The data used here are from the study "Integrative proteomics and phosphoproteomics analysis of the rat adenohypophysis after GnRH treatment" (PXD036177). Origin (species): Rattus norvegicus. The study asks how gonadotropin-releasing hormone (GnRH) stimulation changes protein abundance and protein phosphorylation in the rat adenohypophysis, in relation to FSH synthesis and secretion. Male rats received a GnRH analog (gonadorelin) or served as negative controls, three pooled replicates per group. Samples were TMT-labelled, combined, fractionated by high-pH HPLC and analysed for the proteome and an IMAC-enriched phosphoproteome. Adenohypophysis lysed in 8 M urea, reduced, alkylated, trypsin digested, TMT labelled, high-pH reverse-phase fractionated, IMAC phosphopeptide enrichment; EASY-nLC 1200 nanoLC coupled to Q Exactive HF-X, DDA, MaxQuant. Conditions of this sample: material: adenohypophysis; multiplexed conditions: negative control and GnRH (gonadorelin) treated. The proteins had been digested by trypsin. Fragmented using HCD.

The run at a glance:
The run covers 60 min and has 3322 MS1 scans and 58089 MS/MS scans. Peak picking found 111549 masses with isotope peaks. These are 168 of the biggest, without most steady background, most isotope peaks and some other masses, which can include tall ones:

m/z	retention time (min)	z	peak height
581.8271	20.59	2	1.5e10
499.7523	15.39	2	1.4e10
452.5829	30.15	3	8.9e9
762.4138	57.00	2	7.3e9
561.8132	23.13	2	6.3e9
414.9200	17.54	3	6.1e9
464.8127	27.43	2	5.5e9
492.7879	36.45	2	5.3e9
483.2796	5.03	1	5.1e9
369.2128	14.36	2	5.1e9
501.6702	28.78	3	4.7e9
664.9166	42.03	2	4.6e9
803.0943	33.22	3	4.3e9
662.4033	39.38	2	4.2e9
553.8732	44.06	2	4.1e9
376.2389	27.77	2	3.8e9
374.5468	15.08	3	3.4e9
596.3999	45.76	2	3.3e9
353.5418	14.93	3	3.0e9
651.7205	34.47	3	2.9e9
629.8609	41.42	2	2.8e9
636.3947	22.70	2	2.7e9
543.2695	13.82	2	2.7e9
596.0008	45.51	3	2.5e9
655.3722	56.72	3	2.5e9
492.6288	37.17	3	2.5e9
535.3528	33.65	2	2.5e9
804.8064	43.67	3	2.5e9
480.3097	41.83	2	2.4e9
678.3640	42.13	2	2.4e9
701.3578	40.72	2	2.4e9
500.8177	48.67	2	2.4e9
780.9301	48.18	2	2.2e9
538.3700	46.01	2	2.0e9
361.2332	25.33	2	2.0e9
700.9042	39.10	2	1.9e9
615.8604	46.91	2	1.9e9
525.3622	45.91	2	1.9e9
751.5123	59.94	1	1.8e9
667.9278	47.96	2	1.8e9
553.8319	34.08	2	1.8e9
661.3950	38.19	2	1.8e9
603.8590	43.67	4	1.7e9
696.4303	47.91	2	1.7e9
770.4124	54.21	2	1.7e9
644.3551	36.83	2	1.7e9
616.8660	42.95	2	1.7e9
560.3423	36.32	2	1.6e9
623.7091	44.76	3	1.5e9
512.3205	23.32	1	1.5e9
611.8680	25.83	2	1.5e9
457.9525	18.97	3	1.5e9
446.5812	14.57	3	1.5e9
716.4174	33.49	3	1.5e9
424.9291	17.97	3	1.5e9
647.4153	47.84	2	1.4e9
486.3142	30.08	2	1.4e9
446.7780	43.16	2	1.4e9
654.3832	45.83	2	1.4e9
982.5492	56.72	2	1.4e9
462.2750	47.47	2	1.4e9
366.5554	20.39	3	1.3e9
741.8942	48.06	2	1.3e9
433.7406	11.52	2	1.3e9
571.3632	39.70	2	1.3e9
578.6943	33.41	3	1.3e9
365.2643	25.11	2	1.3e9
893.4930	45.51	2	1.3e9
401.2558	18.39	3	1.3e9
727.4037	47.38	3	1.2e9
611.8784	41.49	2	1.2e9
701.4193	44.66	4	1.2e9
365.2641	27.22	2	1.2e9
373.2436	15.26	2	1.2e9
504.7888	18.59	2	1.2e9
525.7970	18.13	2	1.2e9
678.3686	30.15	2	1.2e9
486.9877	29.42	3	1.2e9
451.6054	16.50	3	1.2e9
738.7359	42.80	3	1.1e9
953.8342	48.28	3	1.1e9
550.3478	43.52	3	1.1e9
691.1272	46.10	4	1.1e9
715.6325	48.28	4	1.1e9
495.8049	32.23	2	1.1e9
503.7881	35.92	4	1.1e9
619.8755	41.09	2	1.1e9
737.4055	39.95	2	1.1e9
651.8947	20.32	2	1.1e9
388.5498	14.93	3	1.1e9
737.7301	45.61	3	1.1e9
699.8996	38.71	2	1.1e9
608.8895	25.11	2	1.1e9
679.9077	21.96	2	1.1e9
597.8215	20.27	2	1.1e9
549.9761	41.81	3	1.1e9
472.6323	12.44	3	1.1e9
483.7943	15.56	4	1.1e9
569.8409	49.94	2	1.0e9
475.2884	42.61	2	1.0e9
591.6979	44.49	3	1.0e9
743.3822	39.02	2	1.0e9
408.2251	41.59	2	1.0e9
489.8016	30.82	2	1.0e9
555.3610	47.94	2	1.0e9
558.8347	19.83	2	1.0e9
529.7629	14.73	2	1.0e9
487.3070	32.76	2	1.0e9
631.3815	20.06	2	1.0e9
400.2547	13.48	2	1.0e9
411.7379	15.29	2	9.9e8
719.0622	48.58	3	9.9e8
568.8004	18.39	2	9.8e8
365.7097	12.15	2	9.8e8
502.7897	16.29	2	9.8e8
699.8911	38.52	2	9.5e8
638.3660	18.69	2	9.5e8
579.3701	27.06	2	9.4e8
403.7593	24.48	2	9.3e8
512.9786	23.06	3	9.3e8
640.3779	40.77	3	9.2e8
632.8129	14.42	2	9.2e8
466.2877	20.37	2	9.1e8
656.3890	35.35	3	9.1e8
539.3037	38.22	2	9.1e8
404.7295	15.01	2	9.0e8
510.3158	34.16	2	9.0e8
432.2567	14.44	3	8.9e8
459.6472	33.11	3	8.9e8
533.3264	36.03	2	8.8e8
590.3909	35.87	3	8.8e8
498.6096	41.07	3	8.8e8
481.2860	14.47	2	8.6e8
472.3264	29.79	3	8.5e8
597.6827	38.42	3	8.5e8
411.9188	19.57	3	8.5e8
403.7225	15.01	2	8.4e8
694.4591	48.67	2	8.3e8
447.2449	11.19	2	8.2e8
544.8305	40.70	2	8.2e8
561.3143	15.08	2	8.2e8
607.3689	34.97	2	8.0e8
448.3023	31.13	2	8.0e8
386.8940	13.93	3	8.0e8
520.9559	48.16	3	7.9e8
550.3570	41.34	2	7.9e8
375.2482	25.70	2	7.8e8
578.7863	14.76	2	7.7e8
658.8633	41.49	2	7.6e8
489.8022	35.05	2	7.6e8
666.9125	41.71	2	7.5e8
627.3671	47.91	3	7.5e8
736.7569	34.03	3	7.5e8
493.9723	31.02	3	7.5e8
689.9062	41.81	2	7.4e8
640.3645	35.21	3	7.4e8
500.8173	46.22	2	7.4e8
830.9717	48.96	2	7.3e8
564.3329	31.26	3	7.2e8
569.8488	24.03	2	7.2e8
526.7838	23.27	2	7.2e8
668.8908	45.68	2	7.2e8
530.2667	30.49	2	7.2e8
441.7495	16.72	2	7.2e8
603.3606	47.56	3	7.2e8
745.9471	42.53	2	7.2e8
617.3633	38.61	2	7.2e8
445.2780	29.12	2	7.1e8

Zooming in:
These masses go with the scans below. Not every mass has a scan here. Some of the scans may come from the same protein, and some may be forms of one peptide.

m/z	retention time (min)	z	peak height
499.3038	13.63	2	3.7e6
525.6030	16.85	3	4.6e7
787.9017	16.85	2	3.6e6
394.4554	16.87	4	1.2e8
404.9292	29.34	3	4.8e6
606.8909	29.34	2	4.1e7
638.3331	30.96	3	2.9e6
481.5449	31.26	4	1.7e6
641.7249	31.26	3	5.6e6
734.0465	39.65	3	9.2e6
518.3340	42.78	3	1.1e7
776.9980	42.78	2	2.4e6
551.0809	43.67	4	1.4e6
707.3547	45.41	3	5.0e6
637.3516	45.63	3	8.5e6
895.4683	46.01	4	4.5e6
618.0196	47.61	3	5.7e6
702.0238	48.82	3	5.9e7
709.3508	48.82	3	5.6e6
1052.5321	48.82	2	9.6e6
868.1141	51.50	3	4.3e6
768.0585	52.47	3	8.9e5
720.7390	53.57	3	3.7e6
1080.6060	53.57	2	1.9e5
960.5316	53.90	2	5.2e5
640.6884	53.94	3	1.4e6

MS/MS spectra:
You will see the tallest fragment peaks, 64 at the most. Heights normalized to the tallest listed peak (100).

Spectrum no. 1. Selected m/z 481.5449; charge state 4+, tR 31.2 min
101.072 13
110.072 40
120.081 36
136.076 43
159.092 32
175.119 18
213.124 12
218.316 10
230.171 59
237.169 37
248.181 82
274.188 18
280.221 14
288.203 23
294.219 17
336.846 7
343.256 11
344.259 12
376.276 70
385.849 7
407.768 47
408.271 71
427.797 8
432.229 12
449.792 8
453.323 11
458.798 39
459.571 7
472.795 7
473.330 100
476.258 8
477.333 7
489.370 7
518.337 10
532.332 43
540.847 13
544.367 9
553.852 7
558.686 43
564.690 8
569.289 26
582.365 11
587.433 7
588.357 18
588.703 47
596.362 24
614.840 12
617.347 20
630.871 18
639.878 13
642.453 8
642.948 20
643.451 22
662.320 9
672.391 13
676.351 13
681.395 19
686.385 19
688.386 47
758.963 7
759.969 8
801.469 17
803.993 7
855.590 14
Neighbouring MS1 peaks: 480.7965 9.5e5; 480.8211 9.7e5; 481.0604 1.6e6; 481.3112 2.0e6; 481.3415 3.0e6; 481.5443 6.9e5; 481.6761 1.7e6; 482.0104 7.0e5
Peptide candidates:
- [+229.1629]-K[+229.1629]LDTFQSTAPK[+229.1629] (0.99)
Protein: ATP-dependent RNA helicase (Ddx24, A0A8I6AFW4)
What each peak is: 376.276 y1, 473.330 y2, 237.169 y2++, 544.367 y3, 587.433 b1, 294.219 b1++, 408.271 b3++, 458.798 b4++, 532.332 b5++, 596.362 b6++, 639.878 b7++, 449.792 b4-H2O++, 630.871 b7-H2O++, 681.395 b8-H2O++, 101.072 Imm-Q, 120.081 Imm-F, 230.171 tag ion

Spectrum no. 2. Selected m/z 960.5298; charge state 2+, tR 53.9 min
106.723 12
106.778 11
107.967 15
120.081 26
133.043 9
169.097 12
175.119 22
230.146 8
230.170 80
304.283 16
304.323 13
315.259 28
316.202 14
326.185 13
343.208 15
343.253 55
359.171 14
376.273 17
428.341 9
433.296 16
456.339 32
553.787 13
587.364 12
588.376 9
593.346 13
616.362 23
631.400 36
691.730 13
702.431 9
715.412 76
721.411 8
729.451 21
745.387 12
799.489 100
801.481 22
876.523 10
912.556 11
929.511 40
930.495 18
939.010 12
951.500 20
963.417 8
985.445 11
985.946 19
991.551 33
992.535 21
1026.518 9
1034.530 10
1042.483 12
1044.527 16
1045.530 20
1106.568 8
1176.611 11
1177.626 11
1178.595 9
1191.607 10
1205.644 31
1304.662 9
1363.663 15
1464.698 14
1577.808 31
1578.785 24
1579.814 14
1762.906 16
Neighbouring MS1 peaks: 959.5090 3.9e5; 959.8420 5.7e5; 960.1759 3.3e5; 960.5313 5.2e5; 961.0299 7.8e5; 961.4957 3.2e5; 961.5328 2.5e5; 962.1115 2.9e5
Peptide candidates:
- [+229.1629]-ILC[+57.0215]LFDVDGTLTPAR (0.99)
Protein: Phosphomannomutase (Pmm1, A6HT35)
What each peak is: 175.119 y1, 343.208 y3, 715.412 y7, 929.511 y9, 1044.527 y10, 1191.607 y11, 1304.662 y12, 1464.698 y13, 1577.808 y14, 343.253 b1, 456.339 b2, 616.362 b3, 729.451 b4, 876.523 b5, 991.551 b6, 1205.644 b8, 326.185 y3-NH3, 1026.518 y10-H2O, 315.259 a1, 428.341 a2, 588.376 a3, 169.097 int PA, 120.081 Imm-F, 133.043 Imm-C(cam), 230.170 tag ion, 1045.530 y10 13C

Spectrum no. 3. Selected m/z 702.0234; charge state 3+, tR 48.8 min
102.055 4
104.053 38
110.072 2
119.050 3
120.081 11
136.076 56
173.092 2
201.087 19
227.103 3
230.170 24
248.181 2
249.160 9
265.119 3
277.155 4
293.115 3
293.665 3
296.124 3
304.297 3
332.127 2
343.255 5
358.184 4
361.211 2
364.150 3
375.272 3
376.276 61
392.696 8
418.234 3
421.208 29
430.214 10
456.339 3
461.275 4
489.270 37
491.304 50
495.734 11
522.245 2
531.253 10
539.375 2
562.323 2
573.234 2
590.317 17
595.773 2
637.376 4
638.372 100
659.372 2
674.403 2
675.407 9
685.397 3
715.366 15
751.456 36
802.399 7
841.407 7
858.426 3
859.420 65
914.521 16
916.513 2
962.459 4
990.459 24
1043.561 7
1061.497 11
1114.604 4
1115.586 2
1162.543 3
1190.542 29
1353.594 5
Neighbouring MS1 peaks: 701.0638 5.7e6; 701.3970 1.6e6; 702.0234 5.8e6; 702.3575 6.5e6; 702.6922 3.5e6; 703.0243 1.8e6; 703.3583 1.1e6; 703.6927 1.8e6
Peptide candidates:
- [+229.1629]-MGAPESGMAEYLFDK[+229.1629] (0.99)
Protein: Ferritin heavy chain (Fth1, P19132)
What each peak is: 376.276 y1, 491.304 y2, 638.372 y3, 751.456 y4, 914.521 y5, 1043.561 y6, 1114.604 y7, 361.211 b1, 418.234 b2, 489.270 b3, 715.366 b5, 802.399 b6, 859.420 b7, 990.459 b8, 1061.497 b9, 1190.542 b10, 1353.594 b11, 841.407 b7-H2O, 461.275 a3, 962.459 a8, 1162.543 a10, 173.092 int AE-CO, 201.087 int AE, 227.103 int PE, 249.160 int YL-CO, 265.119 int EY-CO, 277.155 int YL, 293.115 int EY, 332.127 int MAE, 364.150 int AEY, 573.234 int PESGMA, 102.055 Imm-E, 104.053 Imm-M, 120.081 Imm-F, 136.076 Imm-Y, 230.170 tag ion

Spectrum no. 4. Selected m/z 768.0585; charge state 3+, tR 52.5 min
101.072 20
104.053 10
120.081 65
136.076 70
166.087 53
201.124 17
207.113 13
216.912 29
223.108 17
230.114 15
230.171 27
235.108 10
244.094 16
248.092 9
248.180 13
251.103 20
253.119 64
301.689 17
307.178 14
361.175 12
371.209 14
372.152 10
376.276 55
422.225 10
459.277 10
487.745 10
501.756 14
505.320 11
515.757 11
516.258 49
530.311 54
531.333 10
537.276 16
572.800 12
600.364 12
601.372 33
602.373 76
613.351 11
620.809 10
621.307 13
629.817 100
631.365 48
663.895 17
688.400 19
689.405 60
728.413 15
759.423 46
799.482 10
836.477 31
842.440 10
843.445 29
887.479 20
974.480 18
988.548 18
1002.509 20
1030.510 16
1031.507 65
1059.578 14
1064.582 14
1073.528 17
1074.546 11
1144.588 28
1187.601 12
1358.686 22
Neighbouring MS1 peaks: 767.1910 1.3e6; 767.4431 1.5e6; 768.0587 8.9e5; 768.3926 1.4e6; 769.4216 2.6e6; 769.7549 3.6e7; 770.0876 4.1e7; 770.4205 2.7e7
Peptide candidates:
- [+229.1629]-ATGATQQDANASSLLDIYSF (0.90)
Protein: Nucleolar and coiled-body phosphoprotein 1 (Nolc1, P41777)
What each peak is: 166.087 y1, 253.119 y2, 459.277 b3, 530.311 b4, 631.365 b5, 759.423 b6, 887.479 b7, 1002.509 b8, 235.108 y2-H2O, 613.351 b5-H2O, 230.114 int TGA, 372.152 int QQD, 101.072 Imm-Q, 120.081 Imm-F, 136.076 Imm-Y, 230.171 tag ion

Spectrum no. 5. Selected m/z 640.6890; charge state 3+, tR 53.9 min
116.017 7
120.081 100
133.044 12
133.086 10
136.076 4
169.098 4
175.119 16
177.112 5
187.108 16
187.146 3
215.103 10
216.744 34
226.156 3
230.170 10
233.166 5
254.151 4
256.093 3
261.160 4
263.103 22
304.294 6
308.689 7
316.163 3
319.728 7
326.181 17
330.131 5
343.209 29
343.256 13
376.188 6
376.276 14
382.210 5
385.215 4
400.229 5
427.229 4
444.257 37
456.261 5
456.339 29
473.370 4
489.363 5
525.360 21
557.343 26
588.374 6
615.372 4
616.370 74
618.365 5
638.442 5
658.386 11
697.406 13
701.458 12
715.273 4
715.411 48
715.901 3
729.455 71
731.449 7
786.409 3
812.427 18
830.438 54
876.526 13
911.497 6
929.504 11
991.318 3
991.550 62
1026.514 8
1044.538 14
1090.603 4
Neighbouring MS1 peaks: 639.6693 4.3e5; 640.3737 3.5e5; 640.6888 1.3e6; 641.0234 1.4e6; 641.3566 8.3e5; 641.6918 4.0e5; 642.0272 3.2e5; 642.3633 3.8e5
Same neutral mass as scan 2, in a different charge state and at about the same time. The peaks in common include that scan's b4, b5, b6, y1, y3, y7, y9 and y10.
Peptide candidates:
- [+229.1629]-ILC[+57.0215]LFDVDGTLTPAR (0.99)
Protein: Phosphomannomutase (Pmm1, A6HT35)
What each peak is: 175.119 y1, 343.209 y3, 444.257 y4, 557.343 y5, 658.386 y6, 715.411 y7, 830.438 y8, 929.504 y9, 1044.538 y10, 343.256 b1, 456.339 b2, 616.370 b3, 729.455 b4, 876.526 b5, 991.550 b6, 326.181 y3-NH3, 427.229 y4-NH3, 697.406 y7-H2O, 812.427 y8-H2O, 911.497 y9-H2O, 1026.514 y10-H2O, 588.374 a3, 701.458 a4, 169.098 int PA, 187.108 int DV-CO, 215.103 int DV, 233.166 int LF-CO, 261.160 int LF, 263.103 int FD, 330.131 int DVD, 376.188 int LFD, 120.081 Imm-F, 133.044 Imm-C(cam), 230.170 tag ion

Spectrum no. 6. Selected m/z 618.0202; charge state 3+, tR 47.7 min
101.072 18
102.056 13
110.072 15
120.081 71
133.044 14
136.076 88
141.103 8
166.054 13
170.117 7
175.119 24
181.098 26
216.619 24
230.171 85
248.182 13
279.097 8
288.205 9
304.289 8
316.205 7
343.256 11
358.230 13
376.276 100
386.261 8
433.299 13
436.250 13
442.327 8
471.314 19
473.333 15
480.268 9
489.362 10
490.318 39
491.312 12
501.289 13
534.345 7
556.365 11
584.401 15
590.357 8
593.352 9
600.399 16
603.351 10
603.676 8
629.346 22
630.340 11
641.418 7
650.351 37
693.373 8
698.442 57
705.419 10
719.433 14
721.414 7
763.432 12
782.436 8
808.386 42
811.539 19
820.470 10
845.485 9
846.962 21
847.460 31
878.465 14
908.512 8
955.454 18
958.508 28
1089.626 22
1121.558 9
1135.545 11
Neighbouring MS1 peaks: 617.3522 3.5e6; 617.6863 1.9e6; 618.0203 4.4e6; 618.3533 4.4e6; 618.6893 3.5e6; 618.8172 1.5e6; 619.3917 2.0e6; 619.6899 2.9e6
Peptide candidates:
- [+229.1629]-QILNIYDLC[+57.0215]NK[+229.1629] (0.99)
Protein: Vacuolar protein sorting-associated protein 11 homolog (Vps11, D3ZTB4)
What each peak is: 376.276 y1, 490.318 y2, 650.351 y3, 763.432 y4, 878.465 y5, 358.230 b1, 471.314 b2, 584.401 b3, 698.442 b4, 811.539 b5, 1089.626 b7, 101.072 Imm-Q, 133.044 Imm-C(cam), 136.076 Imm-Y, 230.171 tag ion

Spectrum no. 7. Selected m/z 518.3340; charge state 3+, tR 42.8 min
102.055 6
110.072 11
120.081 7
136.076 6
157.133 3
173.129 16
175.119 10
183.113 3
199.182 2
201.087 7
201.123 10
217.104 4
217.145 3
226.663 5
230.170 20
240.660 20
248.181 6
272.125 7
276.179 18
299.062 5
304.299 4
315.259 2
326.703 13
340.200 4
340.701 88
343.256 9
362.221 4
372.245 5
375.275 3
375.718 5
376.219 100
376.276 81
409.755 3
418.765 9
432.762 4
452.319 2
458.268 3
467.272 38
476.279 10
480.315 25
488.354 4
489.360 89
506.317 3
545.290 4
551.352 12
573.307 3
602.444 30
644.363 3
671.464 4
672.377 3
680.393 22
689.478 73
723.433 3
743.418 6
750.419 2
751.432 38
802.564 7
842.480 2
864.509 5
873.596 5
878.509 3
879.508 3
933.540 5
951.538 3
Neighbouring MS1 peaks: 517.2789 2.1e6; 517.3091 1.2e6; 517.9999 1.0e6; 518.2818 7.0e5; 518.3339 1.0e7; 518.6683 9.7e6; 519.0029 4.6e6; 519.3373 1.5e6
Peptide candidates:
- [+229.1629]-LHAEAISLLK[+229.1629] (0.99)
Protein: Vacuolar protein sorting-associated protein 11 homolog (Vps11, D3ZTB4)
What each peak is: 376.276 y1, 489.360 y2, 602.444 y3, 689.478 y4, 802.564 y5, 873.596 y6, 343.256 b1, 480.315 b2, 240.660 b2++, 551.352 b3, 276.179 b3++, 680.393 b4, 340.701 b4++, 751.432 b5, 376.219 b5++, 864.509 b6, 432.762 b6++, 951.538 b7, 476.279 b7++, 671.464 y4-H2O, 933.540 b7-H2O, 467.272 b7-H2O++, 315.259 a1, 452.319 a2, 723.433 a5, 173.129 int IS-CO, 183.113 int IS-H2O, 201.087 int AE, 201.123 int IS, 272.125 int AEA, 102.055 Imm-E, 110.072 Imm-H, 230.170 tag ion

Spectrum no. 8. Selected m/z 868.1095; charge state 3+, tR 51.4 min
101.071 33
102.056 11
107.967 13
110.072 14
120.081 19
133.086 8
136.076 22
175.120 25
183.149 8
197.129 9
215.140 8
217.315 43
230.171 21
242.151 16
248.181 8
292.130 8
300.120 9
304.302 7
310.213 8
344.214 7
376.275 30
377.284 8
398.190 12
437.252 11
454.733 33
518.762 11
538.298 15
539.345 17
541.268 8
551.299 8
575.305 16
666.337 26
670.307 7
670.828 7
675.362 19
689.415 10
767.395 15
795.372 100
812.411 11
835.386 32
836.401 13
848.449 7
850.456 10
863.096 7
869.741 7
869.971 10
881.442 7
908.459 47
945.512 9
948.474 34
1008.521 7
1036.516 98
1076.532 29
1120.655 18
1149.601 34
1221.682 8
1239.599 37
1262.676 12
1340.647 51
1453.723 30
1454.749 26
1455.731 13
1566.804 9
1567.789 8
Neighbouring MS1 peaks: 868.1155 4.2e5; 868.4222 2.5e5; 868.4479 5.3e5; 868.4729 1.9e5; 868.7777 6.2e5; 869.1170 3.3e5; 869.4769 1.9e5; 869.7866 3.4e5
Peptide candidates:
- [+229.1629]-FSSDELQILTYQLC[+57.0215]HTYVR (0.99)
Protein: Protein argonaute-2 (Ago2, Q9QZ81)
What each peak is: 175.120 y1, 437.252 y3, 538.298 y4, 675.362 y5, 835.386 y6, 948.474 y7, 1076.532 y8, 1239.599 y9, 1340.647 y10, 670.828 y10++, 1453.723 y11, 1566.804 y12, 551.299 b3, 666.337 b4, 795.372 b5, 908.459 b6, 1036.516 b7, 1149.601 b8, 1262.676 b9, 1008.521 a7, 197.129 int LT-H2O, 215.140 int LT, 242.151 int LQ, 292.130 int YQ, 101.071 Imm-Q, 102.056 Imm-E, 110.072 Imm-H, 120.081 Imm-F, 136.076 Imm-Y, 230.171 tag ion

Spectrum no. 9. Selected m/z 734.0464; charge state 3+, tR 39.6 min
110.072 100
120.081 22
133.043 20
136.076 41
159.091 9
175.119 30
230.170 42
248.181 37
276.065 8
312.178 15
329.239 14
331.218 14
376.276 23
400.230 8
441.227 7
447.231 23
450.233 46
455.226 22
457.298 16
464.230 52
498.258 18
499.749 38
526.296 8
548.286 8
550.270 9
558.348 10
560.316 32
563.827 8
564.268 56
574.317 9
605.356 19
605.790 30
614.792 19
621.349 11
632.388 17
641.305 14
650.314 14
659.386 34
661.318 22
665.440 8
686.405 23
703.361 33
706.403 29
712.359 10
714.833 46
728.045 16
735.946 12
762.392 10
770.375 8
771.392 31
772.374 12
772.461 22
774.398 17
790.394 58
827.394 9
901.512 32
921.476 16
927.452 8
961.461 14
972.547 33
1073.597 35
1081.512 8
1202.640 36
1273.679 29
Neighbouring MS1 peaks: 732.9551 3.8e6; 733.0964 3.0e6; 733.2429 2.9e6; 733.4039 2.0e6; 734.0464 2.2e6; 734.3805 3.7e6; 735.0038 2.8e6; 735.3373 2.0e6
Peptide candidates:
- [+229.1629]-GTWESHAETAELVLSQGR (0.98)
Protein: Guanine nucleotide-binding protein-like 1 (Gnl1, Q6MG06)
What each peak is: 175.119 y1, 447.231 y4, 560.316 y5, 659.386 y6, 772.461 y7, 901.512 y8, 972.547 y9, 1073.597 y10, 1202.640 y11, 1273.679 y12, 574.317 b3, 703.361 b4, 790.394 b5, 927.452 b6, 464.230 b6++, 499.749 b7++, 564.268 b8++, 614.792 b9++, 650.314 b10++, 714.833 b11++, 455.226 b6-H2O++, 605.790 b9-H2O++, 641.305 b10-H2O++, 728.045 parent-H2O+++, 110.072 Imm-H, 159.091 Imm-W, 230.170 tag ion
Likely interfering peptide: [+229.1629]-VQTQC[+57.0215]DC[+57.0215]C[+57.0215]FLYWHR, charge 3, m/z 734.67; its peaks: 312.178 y2, 457.298 b2, 498.258 y3, 558.348 b3, 661.318 y4, 686.405 b4, 921.476 y6, 961.461 b6, 1081.512 y7

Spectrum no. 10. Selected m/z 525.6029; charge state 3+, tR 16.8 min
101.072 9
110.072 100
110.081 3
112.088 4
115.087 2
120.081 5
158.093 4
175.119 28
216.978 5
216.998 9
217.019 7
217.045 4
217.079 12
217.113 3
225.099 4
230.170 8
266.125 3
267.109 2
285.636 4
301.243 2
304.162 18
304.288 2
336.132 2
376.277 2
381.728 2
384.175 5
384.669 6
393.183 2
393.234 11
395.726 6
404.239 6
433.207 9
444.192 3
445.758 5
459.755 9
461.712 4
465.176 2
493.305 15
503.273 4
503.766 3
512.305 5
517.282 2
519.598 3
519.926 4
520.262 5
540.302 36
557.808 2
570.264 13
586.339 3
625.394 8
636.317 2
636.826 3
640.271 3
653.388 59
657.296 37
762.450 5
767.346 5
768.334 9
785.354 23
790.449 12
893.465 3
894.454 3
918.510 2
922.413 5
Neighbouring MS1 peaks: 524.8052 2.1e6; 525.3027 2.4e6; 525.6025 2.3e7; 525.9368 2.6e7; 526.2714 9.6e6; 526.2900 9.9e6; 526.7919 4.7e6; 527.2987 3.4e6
Peptide candidates:
- [+229.1629]-YFLHQSHEER (0.99)
Protein: Ferritin heavy chain (Fth1, P19132)
What each peak is: 175.119 y1, 304.162 y2, 433.207 y3, 570.264 y4, 285.636 y4++, 657.296 y5, 785.354 y6, 393.183 y6++, 922.413 y7, 461.712 y7++, 393.234 b1, 540.302 b2, 653.388 b3, 790.449 b4, 395.726 b4++, 918.510 b5, 459.755 b5++, 503.273 b6++, 636.317 b8++, 158.093 y1-NH3, 640.271 y5-NH3, 767.346 y6-H2O, 768.334 y6-NH3, 384.175 y6-H2O++, 384.669 y6-NH3++, 512.305 a2, 625.394 a3, 762.450 a4, 519.598 parent-H2O+++, 519.926 parent-NH3+++, 225.099 int SH, 266.125 int HQ, 267.109 int HE, 101.072 Imm-Q, 110.072 Imm-H, 112.088 Imm-R-NH3, 120.081 Imm-F, 230.170 tag ion, 520.262 parent-NH3+++ 13C

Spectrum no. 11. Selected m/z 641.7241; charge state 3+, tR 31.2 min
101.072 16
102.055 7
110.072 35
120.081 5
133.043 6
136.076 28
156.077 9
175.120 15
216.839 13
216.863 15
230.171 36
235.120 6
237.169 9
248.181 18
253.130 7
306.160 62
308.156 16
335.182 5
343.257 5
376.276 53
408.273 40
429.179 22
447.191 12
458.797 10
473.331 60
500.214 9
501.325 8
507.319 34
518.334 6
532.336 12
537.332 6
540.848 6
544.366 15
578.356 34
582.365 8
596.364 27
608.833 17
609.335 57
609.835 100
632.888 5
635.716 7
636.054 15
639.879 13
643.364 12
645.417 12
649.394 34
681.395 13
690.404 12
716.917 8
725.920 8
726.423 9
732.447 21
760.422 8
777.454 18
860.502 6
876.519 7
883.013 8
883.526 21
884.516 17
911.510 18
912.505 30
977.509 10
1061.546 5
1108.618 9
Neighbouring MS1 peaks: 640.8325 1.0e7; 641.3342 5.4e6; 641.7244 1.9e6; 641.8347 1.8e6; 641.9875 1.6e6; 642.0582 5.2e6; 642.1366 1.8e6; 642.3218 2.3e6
Same neutral mass as scan 1, in a different charge state and at about the same time. Recurring here: that scan's b4++, b5++, b6++, b7++, y1, y2, y2++ and y3.
Peptide candidates:
- [+229.1629]-K[+229.1629]LDTFQSTAPK[+229.1629] (0.99)
Protein: ATP-dependent RNA helicase (Ddx24, A0A8I6AFW4)
What each peak is: 376.276 y1, 473.331 y2, 237.169 y2++, 544.366 y3, 645.417 y4, 732.447 y5, 860.502 y6, 1108.618 y8, 408.273 b3++, 458.797 b4++, 532.336 b5++, 596.364 b6++, 639.879 b7++, 690.404 b8++, 725.920 b9++, 681.395 b8-H2O++, 716.917 b9-H2O++, 635.716 parent-H2O+++, 636.054 parent-NH3+++, 101.072 Imm-Q, 120.081 Imm-F, 230.171 tag ion, 726.423 b9++ 13C

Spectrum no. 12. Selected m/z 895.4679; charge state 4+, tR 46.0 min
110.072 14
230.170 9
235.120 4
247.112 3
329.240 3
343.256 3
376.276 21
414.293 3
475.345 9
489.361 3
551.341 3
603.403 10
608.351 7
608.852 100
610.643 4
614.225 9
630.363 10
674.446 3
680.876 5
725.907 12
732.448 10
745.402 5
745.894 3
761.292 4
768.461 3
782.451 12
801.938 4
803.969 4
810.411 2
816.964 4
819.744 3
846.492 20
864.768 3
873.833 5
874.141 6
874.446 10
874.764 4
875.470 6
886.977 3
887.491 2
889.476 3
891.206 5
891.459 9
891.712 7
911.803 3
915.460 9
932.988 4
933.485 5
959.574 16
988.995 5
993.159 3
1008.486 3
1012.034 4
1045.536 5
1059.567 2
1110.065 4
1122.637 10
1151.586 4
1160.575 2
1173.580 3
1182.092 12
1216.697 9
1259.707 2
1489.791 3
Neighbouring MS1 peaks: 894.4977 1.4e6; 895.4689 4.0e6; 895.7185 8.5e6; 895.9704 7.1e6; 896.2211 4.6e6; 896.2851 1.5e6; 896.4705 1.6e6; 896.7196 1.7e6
Peptide candidates:
- [+229.1629]-LATDK[+229.1629]NDPHLC[+47.9847]DFIETHYLNEQVK[+229.1629] (0.90)
Protein: Ferritin heavy chain (Fth1, P19132)
What each peak is: 376.276 y1, 475.345 y2, 603.403 y3, 732.448 y4, 846.492 y5, 959.574 y6, 1122.637 y7, 1259.707 y8, 680.876 y9++, 1489.791 y10, 745.402 y10++, 801.938 y11++, 875.470 y12++, 932.988 y13++, 1008.486 y14++, 1182.092 y17++, 343.256 b1, 414.293 b2, 630.363 b4, 551.341 b6++, 1216.697 b7, 608.852 b7++, 725.907 b9++, 782.451 b10++, 915.460 b12++, 610.643 b12+++, 988.995 b13++, 1045.536 b14++, 1110.065 b15++, 1160.575 b16++, 819.744 b17+++, 911.803 b19+++, 1173.580 y17-NH3++, 1151.586 b16-H2O++, 891.206 parent-NH3++++, 235.120 int PH, 614.225 int PHLC[+47.9847]D, 761.292 int PHLC[+47.9847]DF, 110.072 Imm-H, 230.170 tag ion, 891.459 parent-NH3++++ 13C, 891.712 parent-NH3++++ 13C2, 933.485 y13++ 13C

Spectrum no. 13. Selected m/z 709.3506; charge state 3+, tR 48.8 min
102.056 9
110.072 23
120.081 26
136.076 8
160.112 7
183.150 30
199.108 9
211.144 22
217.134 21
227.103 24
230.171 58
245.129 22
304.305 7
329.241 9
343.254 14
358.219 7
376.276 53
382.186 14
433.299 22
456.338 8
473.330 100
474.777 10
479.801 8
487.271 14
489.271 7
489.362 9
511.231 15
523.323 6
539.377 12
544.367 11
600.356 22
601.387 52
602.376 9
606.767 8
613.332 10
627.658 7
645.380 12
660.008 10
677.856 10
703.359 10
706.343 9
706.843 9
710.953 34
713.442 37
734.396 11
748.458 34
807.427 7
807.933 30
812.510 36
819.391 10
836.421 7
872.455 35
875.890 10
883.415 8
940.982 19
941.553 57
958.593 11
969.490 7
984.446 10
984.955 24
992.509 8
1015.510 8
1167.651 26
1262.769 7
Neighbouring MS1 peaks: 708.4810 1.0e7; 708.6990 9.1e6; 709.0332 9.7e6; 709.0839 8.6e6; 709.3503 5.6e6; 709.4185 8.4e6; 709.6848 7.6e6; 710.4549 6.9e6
Peptide candidates: unidentified

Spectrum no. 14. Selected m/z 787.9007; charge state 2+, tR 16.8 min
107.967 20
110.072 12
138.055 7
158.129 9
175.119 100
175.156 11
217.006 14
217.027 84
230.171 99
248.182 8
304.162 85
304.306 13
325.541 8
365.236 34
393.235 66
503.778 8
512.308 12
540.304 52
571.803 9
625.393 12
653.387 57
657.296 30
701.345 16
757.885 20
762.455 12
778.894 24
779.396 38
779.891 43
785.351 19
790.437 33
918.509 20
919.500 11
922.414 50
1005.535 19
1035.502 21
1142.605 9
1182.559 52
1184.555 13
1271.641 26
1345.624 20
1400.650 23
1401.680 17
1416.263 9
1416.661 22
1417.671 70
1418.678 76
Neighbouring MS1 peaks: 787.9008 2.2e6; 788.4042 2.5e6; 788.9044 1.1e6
The same neutral mass as scan 10, at another charge and at about the same time. Recurring here: scan 10's b3, b4, b5, y1, y2, y5, y6 and y7.
Peptide candidates:
- [+229.1629]-YFLHQSHEER (0.99)
Protein: Ferritin heavy chain (Fth1, P19132)
What each peak is: 175.119 y1, 304.162 y2, 657.296 y5, 785.351 y6, 922.414 y7, 1035.502 y8, 1182.559 y9, 393.235 b1, 540.304 b2, 653.387 b3, 790.437 b4, 918.509 b5, 1005.535 b6, 1142.605 b7, 571.803 b7++, 1271.641 b8, 365.236 a1, 512.308 a2, 625.393 a3, 762.455 a4, 778.894 parent-H2O++, 779.396 parent-NH3++, 110.072 Imm-H, 230.171 tag ion, 779.891 parent-NH3++ 13C

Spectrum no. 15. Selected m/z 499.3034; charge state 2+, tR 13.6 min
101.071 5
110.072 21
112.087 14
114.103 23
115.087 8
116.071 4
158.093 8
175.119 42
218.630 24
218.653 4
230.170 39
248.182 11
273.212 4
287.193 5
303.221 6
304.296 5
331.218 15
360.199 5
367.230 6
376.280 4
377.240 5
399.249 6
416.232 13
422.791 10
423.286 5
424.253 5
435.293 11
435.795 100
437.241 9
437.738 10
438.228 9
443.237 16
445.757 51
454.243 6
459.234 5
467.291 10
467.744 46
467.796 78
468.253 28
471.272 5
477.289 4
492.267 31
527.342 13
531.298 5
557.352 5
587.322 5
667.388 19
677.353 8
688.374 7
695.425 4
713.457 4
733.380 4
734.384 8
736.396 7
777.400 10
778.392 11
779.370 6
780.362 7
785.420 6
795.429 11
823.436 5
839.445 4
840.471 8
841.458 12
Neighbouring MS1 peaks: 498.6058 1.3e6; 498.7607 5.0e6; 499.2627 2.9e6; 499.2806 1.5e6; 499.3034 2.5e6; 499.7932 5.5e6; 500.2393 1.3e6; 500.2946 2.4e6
Peptide candidates:
- [+229.1629]-TPVPAQR (0.50)
Protein: RAF proto-oncogene serine/threonine-protein kinase (Raf1, P11345), if the peptide is right
What each peak is: 175.119 y1, 471.272 y4, 667.388 y6, 331.218 b1, 527.342 b3, 695.425 b5, 158.093 y1-NH3, 454.243 y4-NH3, 303.221 a1, 101.071 Imm-Q, 112.087 Imm-R-NH3, 230.170 tag ion

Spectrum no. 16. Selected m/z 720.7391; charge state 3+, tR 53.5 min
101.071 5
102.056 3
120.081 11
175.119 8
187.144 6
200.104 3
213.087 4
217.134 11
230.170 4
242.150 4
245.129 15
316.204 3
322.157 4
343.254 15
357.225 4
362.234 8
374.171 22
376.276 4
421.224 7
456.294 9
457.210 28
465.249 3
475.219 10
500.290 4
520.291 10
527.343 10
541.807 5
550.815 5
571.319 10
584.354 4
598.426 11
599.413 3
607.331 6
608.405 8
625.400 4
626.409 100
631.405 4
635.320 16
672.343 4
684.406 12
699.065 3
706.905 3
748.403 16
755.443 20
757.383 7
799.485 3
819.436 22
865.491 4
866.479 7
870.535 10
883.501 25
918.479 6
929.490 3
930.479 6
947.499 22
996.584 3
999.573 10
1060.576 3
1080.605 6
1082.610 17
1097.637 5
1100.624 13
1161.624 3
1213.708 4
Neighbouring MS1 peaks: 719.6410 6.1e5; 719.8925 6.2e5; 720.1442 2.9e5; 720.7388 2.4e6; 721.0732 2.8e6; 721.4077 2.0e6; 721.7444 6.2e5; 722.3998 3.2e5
Peptide candidates:
- [+229.1629]-LPSVPFETIQALDVVM[+15.9949]R (0.99)
Protein: Protein argonaute-2 (Ago2, Q9QZ81)
What each peak is: 175.119 y1, 322.157 y2, 421.224 y3, 520.291 y4, 635.320 y5, 748.403 y6, 819.436 y7, 947.499 y8, 1060.576 y9, 1161.624 y10, 343.254 b1, 527.343 b3, 626.409 b4, 870.535 b6, 999.573 b7, 1100.624 b8, 1213.708 b9, 357.225 y3-CH4SO, 456.294 y4-CH4SO, 571.319 y5-CH4SO, 684.406 y6-CH4SO, 755.443 y7-CH4SO, 883.501 y8-CH4SO, 929.490 y8-H2O, 930.479 y8-NH3, 465.249 y8-H2O++, 996.584 y9-CH4SO, 1097.637 y10-CH4SO, 608.405 b4-H2O, 1082.610 b8-H2O, 1080.605 parent++, 200.104 int QA, 217.134 int PF-CO, 242.150 int IQ, 245.129 int PF, 374.171 int PFE, 475.219 int PFET, 101.071 Imm-Q, 102.056 Imm-E, 120.081 Imm-F, 230.170 tag ion

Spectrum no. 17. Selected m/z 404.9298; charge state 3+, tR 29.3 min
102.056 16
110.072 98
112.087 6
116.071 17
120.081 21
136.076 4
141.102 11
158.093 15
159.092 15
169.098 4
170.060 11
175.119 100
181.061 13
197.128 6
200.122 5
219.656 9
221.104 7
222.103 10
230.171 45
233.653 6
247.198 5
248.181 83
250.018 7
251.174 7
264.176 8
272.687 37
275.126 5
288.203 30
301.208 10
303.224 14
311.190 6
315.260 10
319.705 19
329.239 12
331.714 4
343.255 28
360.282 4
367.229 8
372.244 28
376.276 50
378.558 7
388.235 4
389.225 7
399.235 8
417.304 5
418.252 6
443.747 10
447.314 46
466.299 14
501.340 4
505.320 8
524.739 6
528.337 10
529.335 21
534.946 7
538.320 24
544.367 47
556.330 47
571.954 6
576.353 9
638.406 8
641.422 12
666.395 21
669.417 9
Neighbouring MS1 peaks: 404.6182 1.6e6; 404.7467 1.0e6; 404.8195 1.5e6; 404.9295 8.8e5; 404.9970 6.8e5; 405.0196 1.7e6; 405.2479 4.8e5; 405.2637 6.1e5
Peptide candidates:
- [+229.1629]-AAPSLPAK[+229.1629] (0.98)
Protein: Nucleolar and coiled-body phosphoprotein 1 (Nolc1, P41777)
What each peak is: 376.276 y1, 447.314 y2, 544.367 y3, 272.687 y3++, 301.208 b1, 372.244 b2, 556.330 b4, 669.417 b5, 264.176 y3-NH3++, 538.320 b4-H2O, 528.337 a4, 641.422 a5, 230.171 tag ion

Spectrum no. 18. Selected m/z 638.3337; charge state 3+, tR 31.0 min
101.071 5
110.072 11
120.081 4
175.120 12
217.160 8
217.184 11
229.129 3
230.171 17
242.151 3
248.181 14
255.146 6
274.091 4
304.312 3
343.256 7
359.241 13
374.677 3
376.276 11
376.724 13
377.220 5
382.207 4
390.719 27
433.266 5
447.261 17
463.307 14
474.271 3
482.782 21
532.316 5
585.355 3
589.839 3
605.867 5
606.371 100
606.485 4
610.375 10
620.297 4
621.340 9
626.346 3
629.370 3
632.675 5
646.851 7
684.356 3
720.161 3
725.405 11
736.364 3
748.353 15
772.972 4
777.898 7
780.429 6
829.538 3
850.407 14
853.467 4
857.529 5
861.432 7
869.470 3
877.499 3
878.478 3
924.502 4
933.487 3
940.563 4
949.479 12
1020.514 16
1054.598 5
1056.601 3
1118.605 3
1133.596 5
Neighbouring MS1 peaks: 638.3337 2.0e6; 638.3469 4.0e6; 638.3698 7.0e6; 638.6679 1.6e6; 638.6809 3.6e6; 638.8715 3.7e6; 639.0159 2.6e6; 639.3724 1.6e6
Peptide candidates:
- [+229.1629]-M[+15.9949]QDQLQAQDFSK[+229.1629] (0.99)
Protein: EH domain-containing protein 3 (Ehd3, Q8R491)
What each peak is: 376.276 y1, 463.307 y2, 610.375 y3, 725.405 y4, 853.467 y5, 924.502 y6, 620.297 b3, 748.353 b4, 861.432 b5, 684.356 b4-CH4SO, 101.071 Imm-Q, 120.081 Imm-F, 230.171 tag ion
Likely interfering peptide: [+229.1629]-RGEAHLAVNDFDLAR, charge 3, m/z 638.35; its peaks: 175.120 y1, 359.241 y3, 474.271 y4, 621.340 y5, 736.364 y6, 780.429 b5, 850.407 y7, 949.479 y8, 1020.514 y9, 1133.596 y10

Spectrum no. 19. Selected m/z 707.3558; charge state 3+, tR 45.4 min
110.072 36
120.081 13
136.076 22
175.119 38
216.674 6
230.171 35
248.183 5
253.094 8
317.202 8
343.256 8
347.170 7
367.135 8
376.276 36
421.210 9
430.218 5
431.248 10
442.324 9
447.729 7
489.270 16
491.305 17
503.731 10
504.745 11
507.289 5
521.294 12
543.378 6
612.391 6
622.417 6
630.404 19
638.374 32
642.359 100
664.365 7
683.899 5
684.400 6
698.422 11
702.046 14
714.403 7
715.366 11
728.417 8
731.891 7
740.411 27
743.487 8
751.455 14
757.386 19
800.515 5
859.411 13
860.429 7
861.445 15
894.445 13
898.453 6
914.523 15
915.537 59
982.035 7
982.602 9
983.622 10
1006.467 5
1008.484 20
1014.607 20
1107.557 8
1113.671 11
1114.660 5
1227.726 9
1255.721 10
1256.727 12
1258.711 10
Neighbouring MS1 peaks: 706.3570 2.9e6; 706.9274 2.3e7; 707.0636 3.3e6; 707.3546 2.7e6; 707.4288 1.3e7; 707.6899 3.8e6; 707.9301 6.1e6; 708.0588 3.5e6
Against scan 3, this peptide measures about 16.00 Da heavier. Recurring here: scan 3's b3, b5, b7, y1, y2, y3, y4 and y5. Moved by the same mass: scan 3's b8 to 1006.467.
Peptide candidates:
- [+229.1629]-MGAPESGM[+15.9949]AEYLFDK[+229.1629] (0.99)
Protein: Ferritin heavy chain (Fth1, P19132)
What each peak is: 376.276 y1, 491.305 y2, 638.374 y3, 751.455 y4, 914.523 y5, 489.270 b3, 715.366 b5, 859.411 b7, 1006.467 b8, 120.081 Imm-F, 136.076 Imm-Y, 230.171 tag ion

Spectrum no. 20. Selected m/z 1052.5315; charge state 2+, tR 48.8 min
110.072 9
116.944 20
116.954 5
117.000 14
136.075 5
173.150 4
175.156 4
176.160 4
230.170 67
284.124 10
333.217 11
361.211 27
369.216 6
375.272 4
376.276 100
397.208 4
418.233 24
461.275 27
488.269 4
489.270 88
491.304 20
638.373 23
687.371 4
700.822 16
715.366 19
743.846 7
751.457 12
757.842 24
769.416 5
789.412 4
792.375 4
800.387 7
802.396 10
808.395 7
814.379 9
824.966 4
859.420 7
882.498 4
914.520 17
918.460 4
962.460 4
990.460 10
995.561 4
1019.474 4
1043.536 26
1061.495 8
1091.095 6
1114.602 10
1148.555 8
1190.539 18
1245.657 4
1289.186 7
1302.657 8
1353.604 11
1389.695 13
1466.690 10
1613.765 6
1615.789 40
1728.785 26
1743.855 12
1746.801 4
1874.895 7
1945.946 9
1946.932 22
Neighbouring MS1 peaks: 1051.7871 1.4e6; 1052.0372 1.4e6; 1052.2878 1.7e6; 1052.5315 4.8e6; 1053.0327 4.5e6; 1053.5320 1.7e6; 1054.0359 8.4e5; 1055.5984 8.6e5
Same neutral mass as scan 3, in a different charge state and at about the same time. The peaks in common include scan 3's b10, b11, y1, y2, y3, y4, y5 and y7.
Peptide candidates:
- [+229.1629]-MGAPESGMAEYLFDK[+229.1629] (0.99)
Protein: Ferritin heavy chain (Fth1, P19132)
What each peak is: 376.276 y1, 491.304 y2, 638.373 y3, 751.457 y4, 914.520 y5, 1114.602 y7, 1302.657 y9, 1389.695 y10, 1615.789 y12, 808.395 y12++, 1743.855 y14, 361.211 b1, 418.233 b2, 489.270 b3, 715.366 b5, 802.396 b6, 859.420 b7, 990.460 b8, 1061.495 b9, 1190.539 b10, 1353.604 b11, 1466.690 b12, 1613.765 b13, 1728.785 b14, 333.217 a1, 461.275 a3, 687.371 a5, 962.460 a8, 136.075 Imm-Y, 230.170 tag ion

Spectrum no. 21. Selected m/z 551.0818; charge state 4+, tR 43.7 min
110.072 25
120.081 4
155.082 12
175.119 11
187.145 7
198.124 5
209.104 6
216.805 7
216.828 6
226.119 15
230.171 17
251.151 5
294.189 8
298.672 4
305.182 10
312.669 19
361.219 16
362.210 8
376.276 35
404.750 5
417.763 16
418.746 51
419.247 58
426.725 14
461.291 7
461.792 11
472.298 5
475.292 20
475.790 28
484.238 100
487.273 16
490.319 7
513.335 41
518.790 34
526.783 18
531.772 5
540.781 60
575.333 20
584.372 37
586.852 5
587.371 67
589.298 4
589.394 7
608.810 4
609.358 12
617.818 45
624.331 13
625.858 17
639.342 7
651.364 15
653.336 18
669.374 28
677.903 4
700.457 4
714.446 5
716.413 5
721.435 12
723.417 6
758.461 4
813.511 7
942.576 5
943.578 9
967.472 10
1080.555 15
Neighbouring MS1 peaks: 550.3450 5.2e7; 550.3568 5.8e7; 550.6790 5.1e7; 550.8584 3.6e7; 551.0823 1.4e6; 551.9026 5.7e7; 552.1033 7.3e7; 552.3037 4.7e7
Peptide candidates:
- [+229.1629]-DK[+229.1629]VELEVTLPGEGK[+229.1629] (0.60)
Protein: Protein argonaute-2 (Ago2, Q9QZ81), if the peptide is right
What each peak is: 376.276 y1, 716.413 y5, 586.852 b6++, 677.903 b8-H2O++, 230.171 tag ion
Likely interfering peptide: [+229.1629]-AADHVEDLPGALSTLSDLHAHK[+229.1629], charge 5, m/z 551.90; its peaks: 487.273 b3, 513.335 y2, 584.372 y3, 624.331 b4, 721.435 y4, 967.472 b7, 1080.555 b8

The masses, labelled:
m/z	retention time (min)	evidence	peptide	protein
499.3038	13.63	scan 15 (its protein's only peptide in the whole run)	[+229.1629]-TPVPAQR (uncertain)	Raf1, if the peptide is right (rests on one peptide)
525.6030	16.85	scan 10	[+229.1629]-YFLHQSHEER	Fth1
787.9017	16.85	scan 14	[+229.1629]-YFLHQSHEER	Fth1
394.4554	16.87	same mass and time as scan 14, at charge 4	[+229.1629]-YFLHQSHEER	Fth1
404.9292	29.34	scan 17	[+229.1629]-AAPSLPAK[+229.1629]	Nolc1
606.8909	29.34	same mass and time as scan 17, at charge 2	[+229.1629]-AAPSLPAK[+229.1629]	Nolc1
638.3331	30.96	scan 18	[+229.1629]-M[+15.9949]QDQLQAQDFSK[+229.1629]	Ehd3
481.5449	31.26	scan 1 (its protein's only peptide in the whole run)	[+229.1629]-K[+229.1629]LDTFQSTAPK[+229.1629]	Ddx24 (rests on one peptide)
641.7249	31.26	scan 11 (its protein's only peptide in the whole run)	[+229.1629]-K[+229.1629]LDTFQSTAPK[+229.1629]	Ddx24 (rests on one peptide)
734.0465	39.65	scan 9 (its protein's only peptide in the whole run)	[+229.1629]-GTWESHAETAELVLSQGR	Gnl1 (rests on one peptide)
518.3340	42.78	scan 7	[+229.1629]-LHAEAISLLK[+229.1629]	Vps11
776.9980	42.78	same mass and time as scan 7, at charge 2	[+229.1629]-LHAEAISLLK[+229.1629]	Vps11
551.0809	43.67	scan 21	[+229.1629]-DK[+229.1629]VELEVTLPGEGK[+229.1629] (uncertain)	Ago2, if the peptide is right
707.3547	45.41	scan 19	[+229.1629]-MGAPESGM[+15.9949]AEYLFDK[+229.1629]	Fth1
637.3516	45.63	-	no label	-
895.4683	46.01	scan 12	[+229.1629]-LATDK[+229.1629]NDPHLC[+47.9847]DFIETHYLNEQVK[+229.1629]	Fth1
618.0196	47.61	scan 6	[+229.1629]-QILNIYDLC[+57.0215]NK[+229.1629]	Vps11
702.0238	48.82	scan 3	[+229.1629]-MGAPESGMAEYLFDK[+229.1629]	Fth1
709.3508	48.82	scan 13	no label	-
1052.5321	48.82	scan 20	[+229.1629]-MGAPESGMAEYLFDK[+229.1629]	Fth1
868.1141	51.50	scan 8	[+229.1629]-FSSDELQILTYQLC[+57.0215]HTYVR	Ago2
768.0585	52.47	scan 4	[+229.1629]-ATGATQQDANASSLLDIYSF	Nolc1
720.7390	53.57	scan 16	[+229.1629]-LPSVPFETIQALDVVM[+15.9949]R	Ago2
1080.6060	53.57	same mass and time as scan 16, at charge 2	[+229.1629]-LPSVPFETIQALDVVM[+15.9949]R	Ago2
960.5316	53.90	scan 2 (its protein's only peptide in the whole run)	[+229.1629]-ILC[+57.0215]LFDVDGTLTPAR	Pmm1 (rests on one peptide)
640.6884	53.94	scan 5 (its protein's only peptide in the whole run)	[+229.1629]-ILC[+57.0215]LFDVDGTLTPAR	Pmm1 (rests on one peptide)

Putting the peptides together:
- Scans 3, 10, 12, 14, 19 and 20: 3 peptides of Ferritin heavy chain (Fth1, P19132). These scans cover residues 55-64, 121-144 and 159-173 of its 182 residues.
- Scans 4 and 17: 2 peptides of Nucleolar and coiled-body phosphoprotein 1 (Nolc1, P41777). These scans cover residues 37-56 and 462-469 of its 704 residues.
- Scans 6 and 7: 2 peptides of Vacuolar protein sorting-associated protein 11 homolog (Vps11, D3ZTB4). These scans cover residues 309-319 and 646-655 of its 941 residues.
- Scans 8 and 16: 2 peptides of Protein argonaute-2 (Ago2, Q9QZ81). These scans cover residues 152-168 and 775-793 of its 860 residues. Scan 21 may belong here too.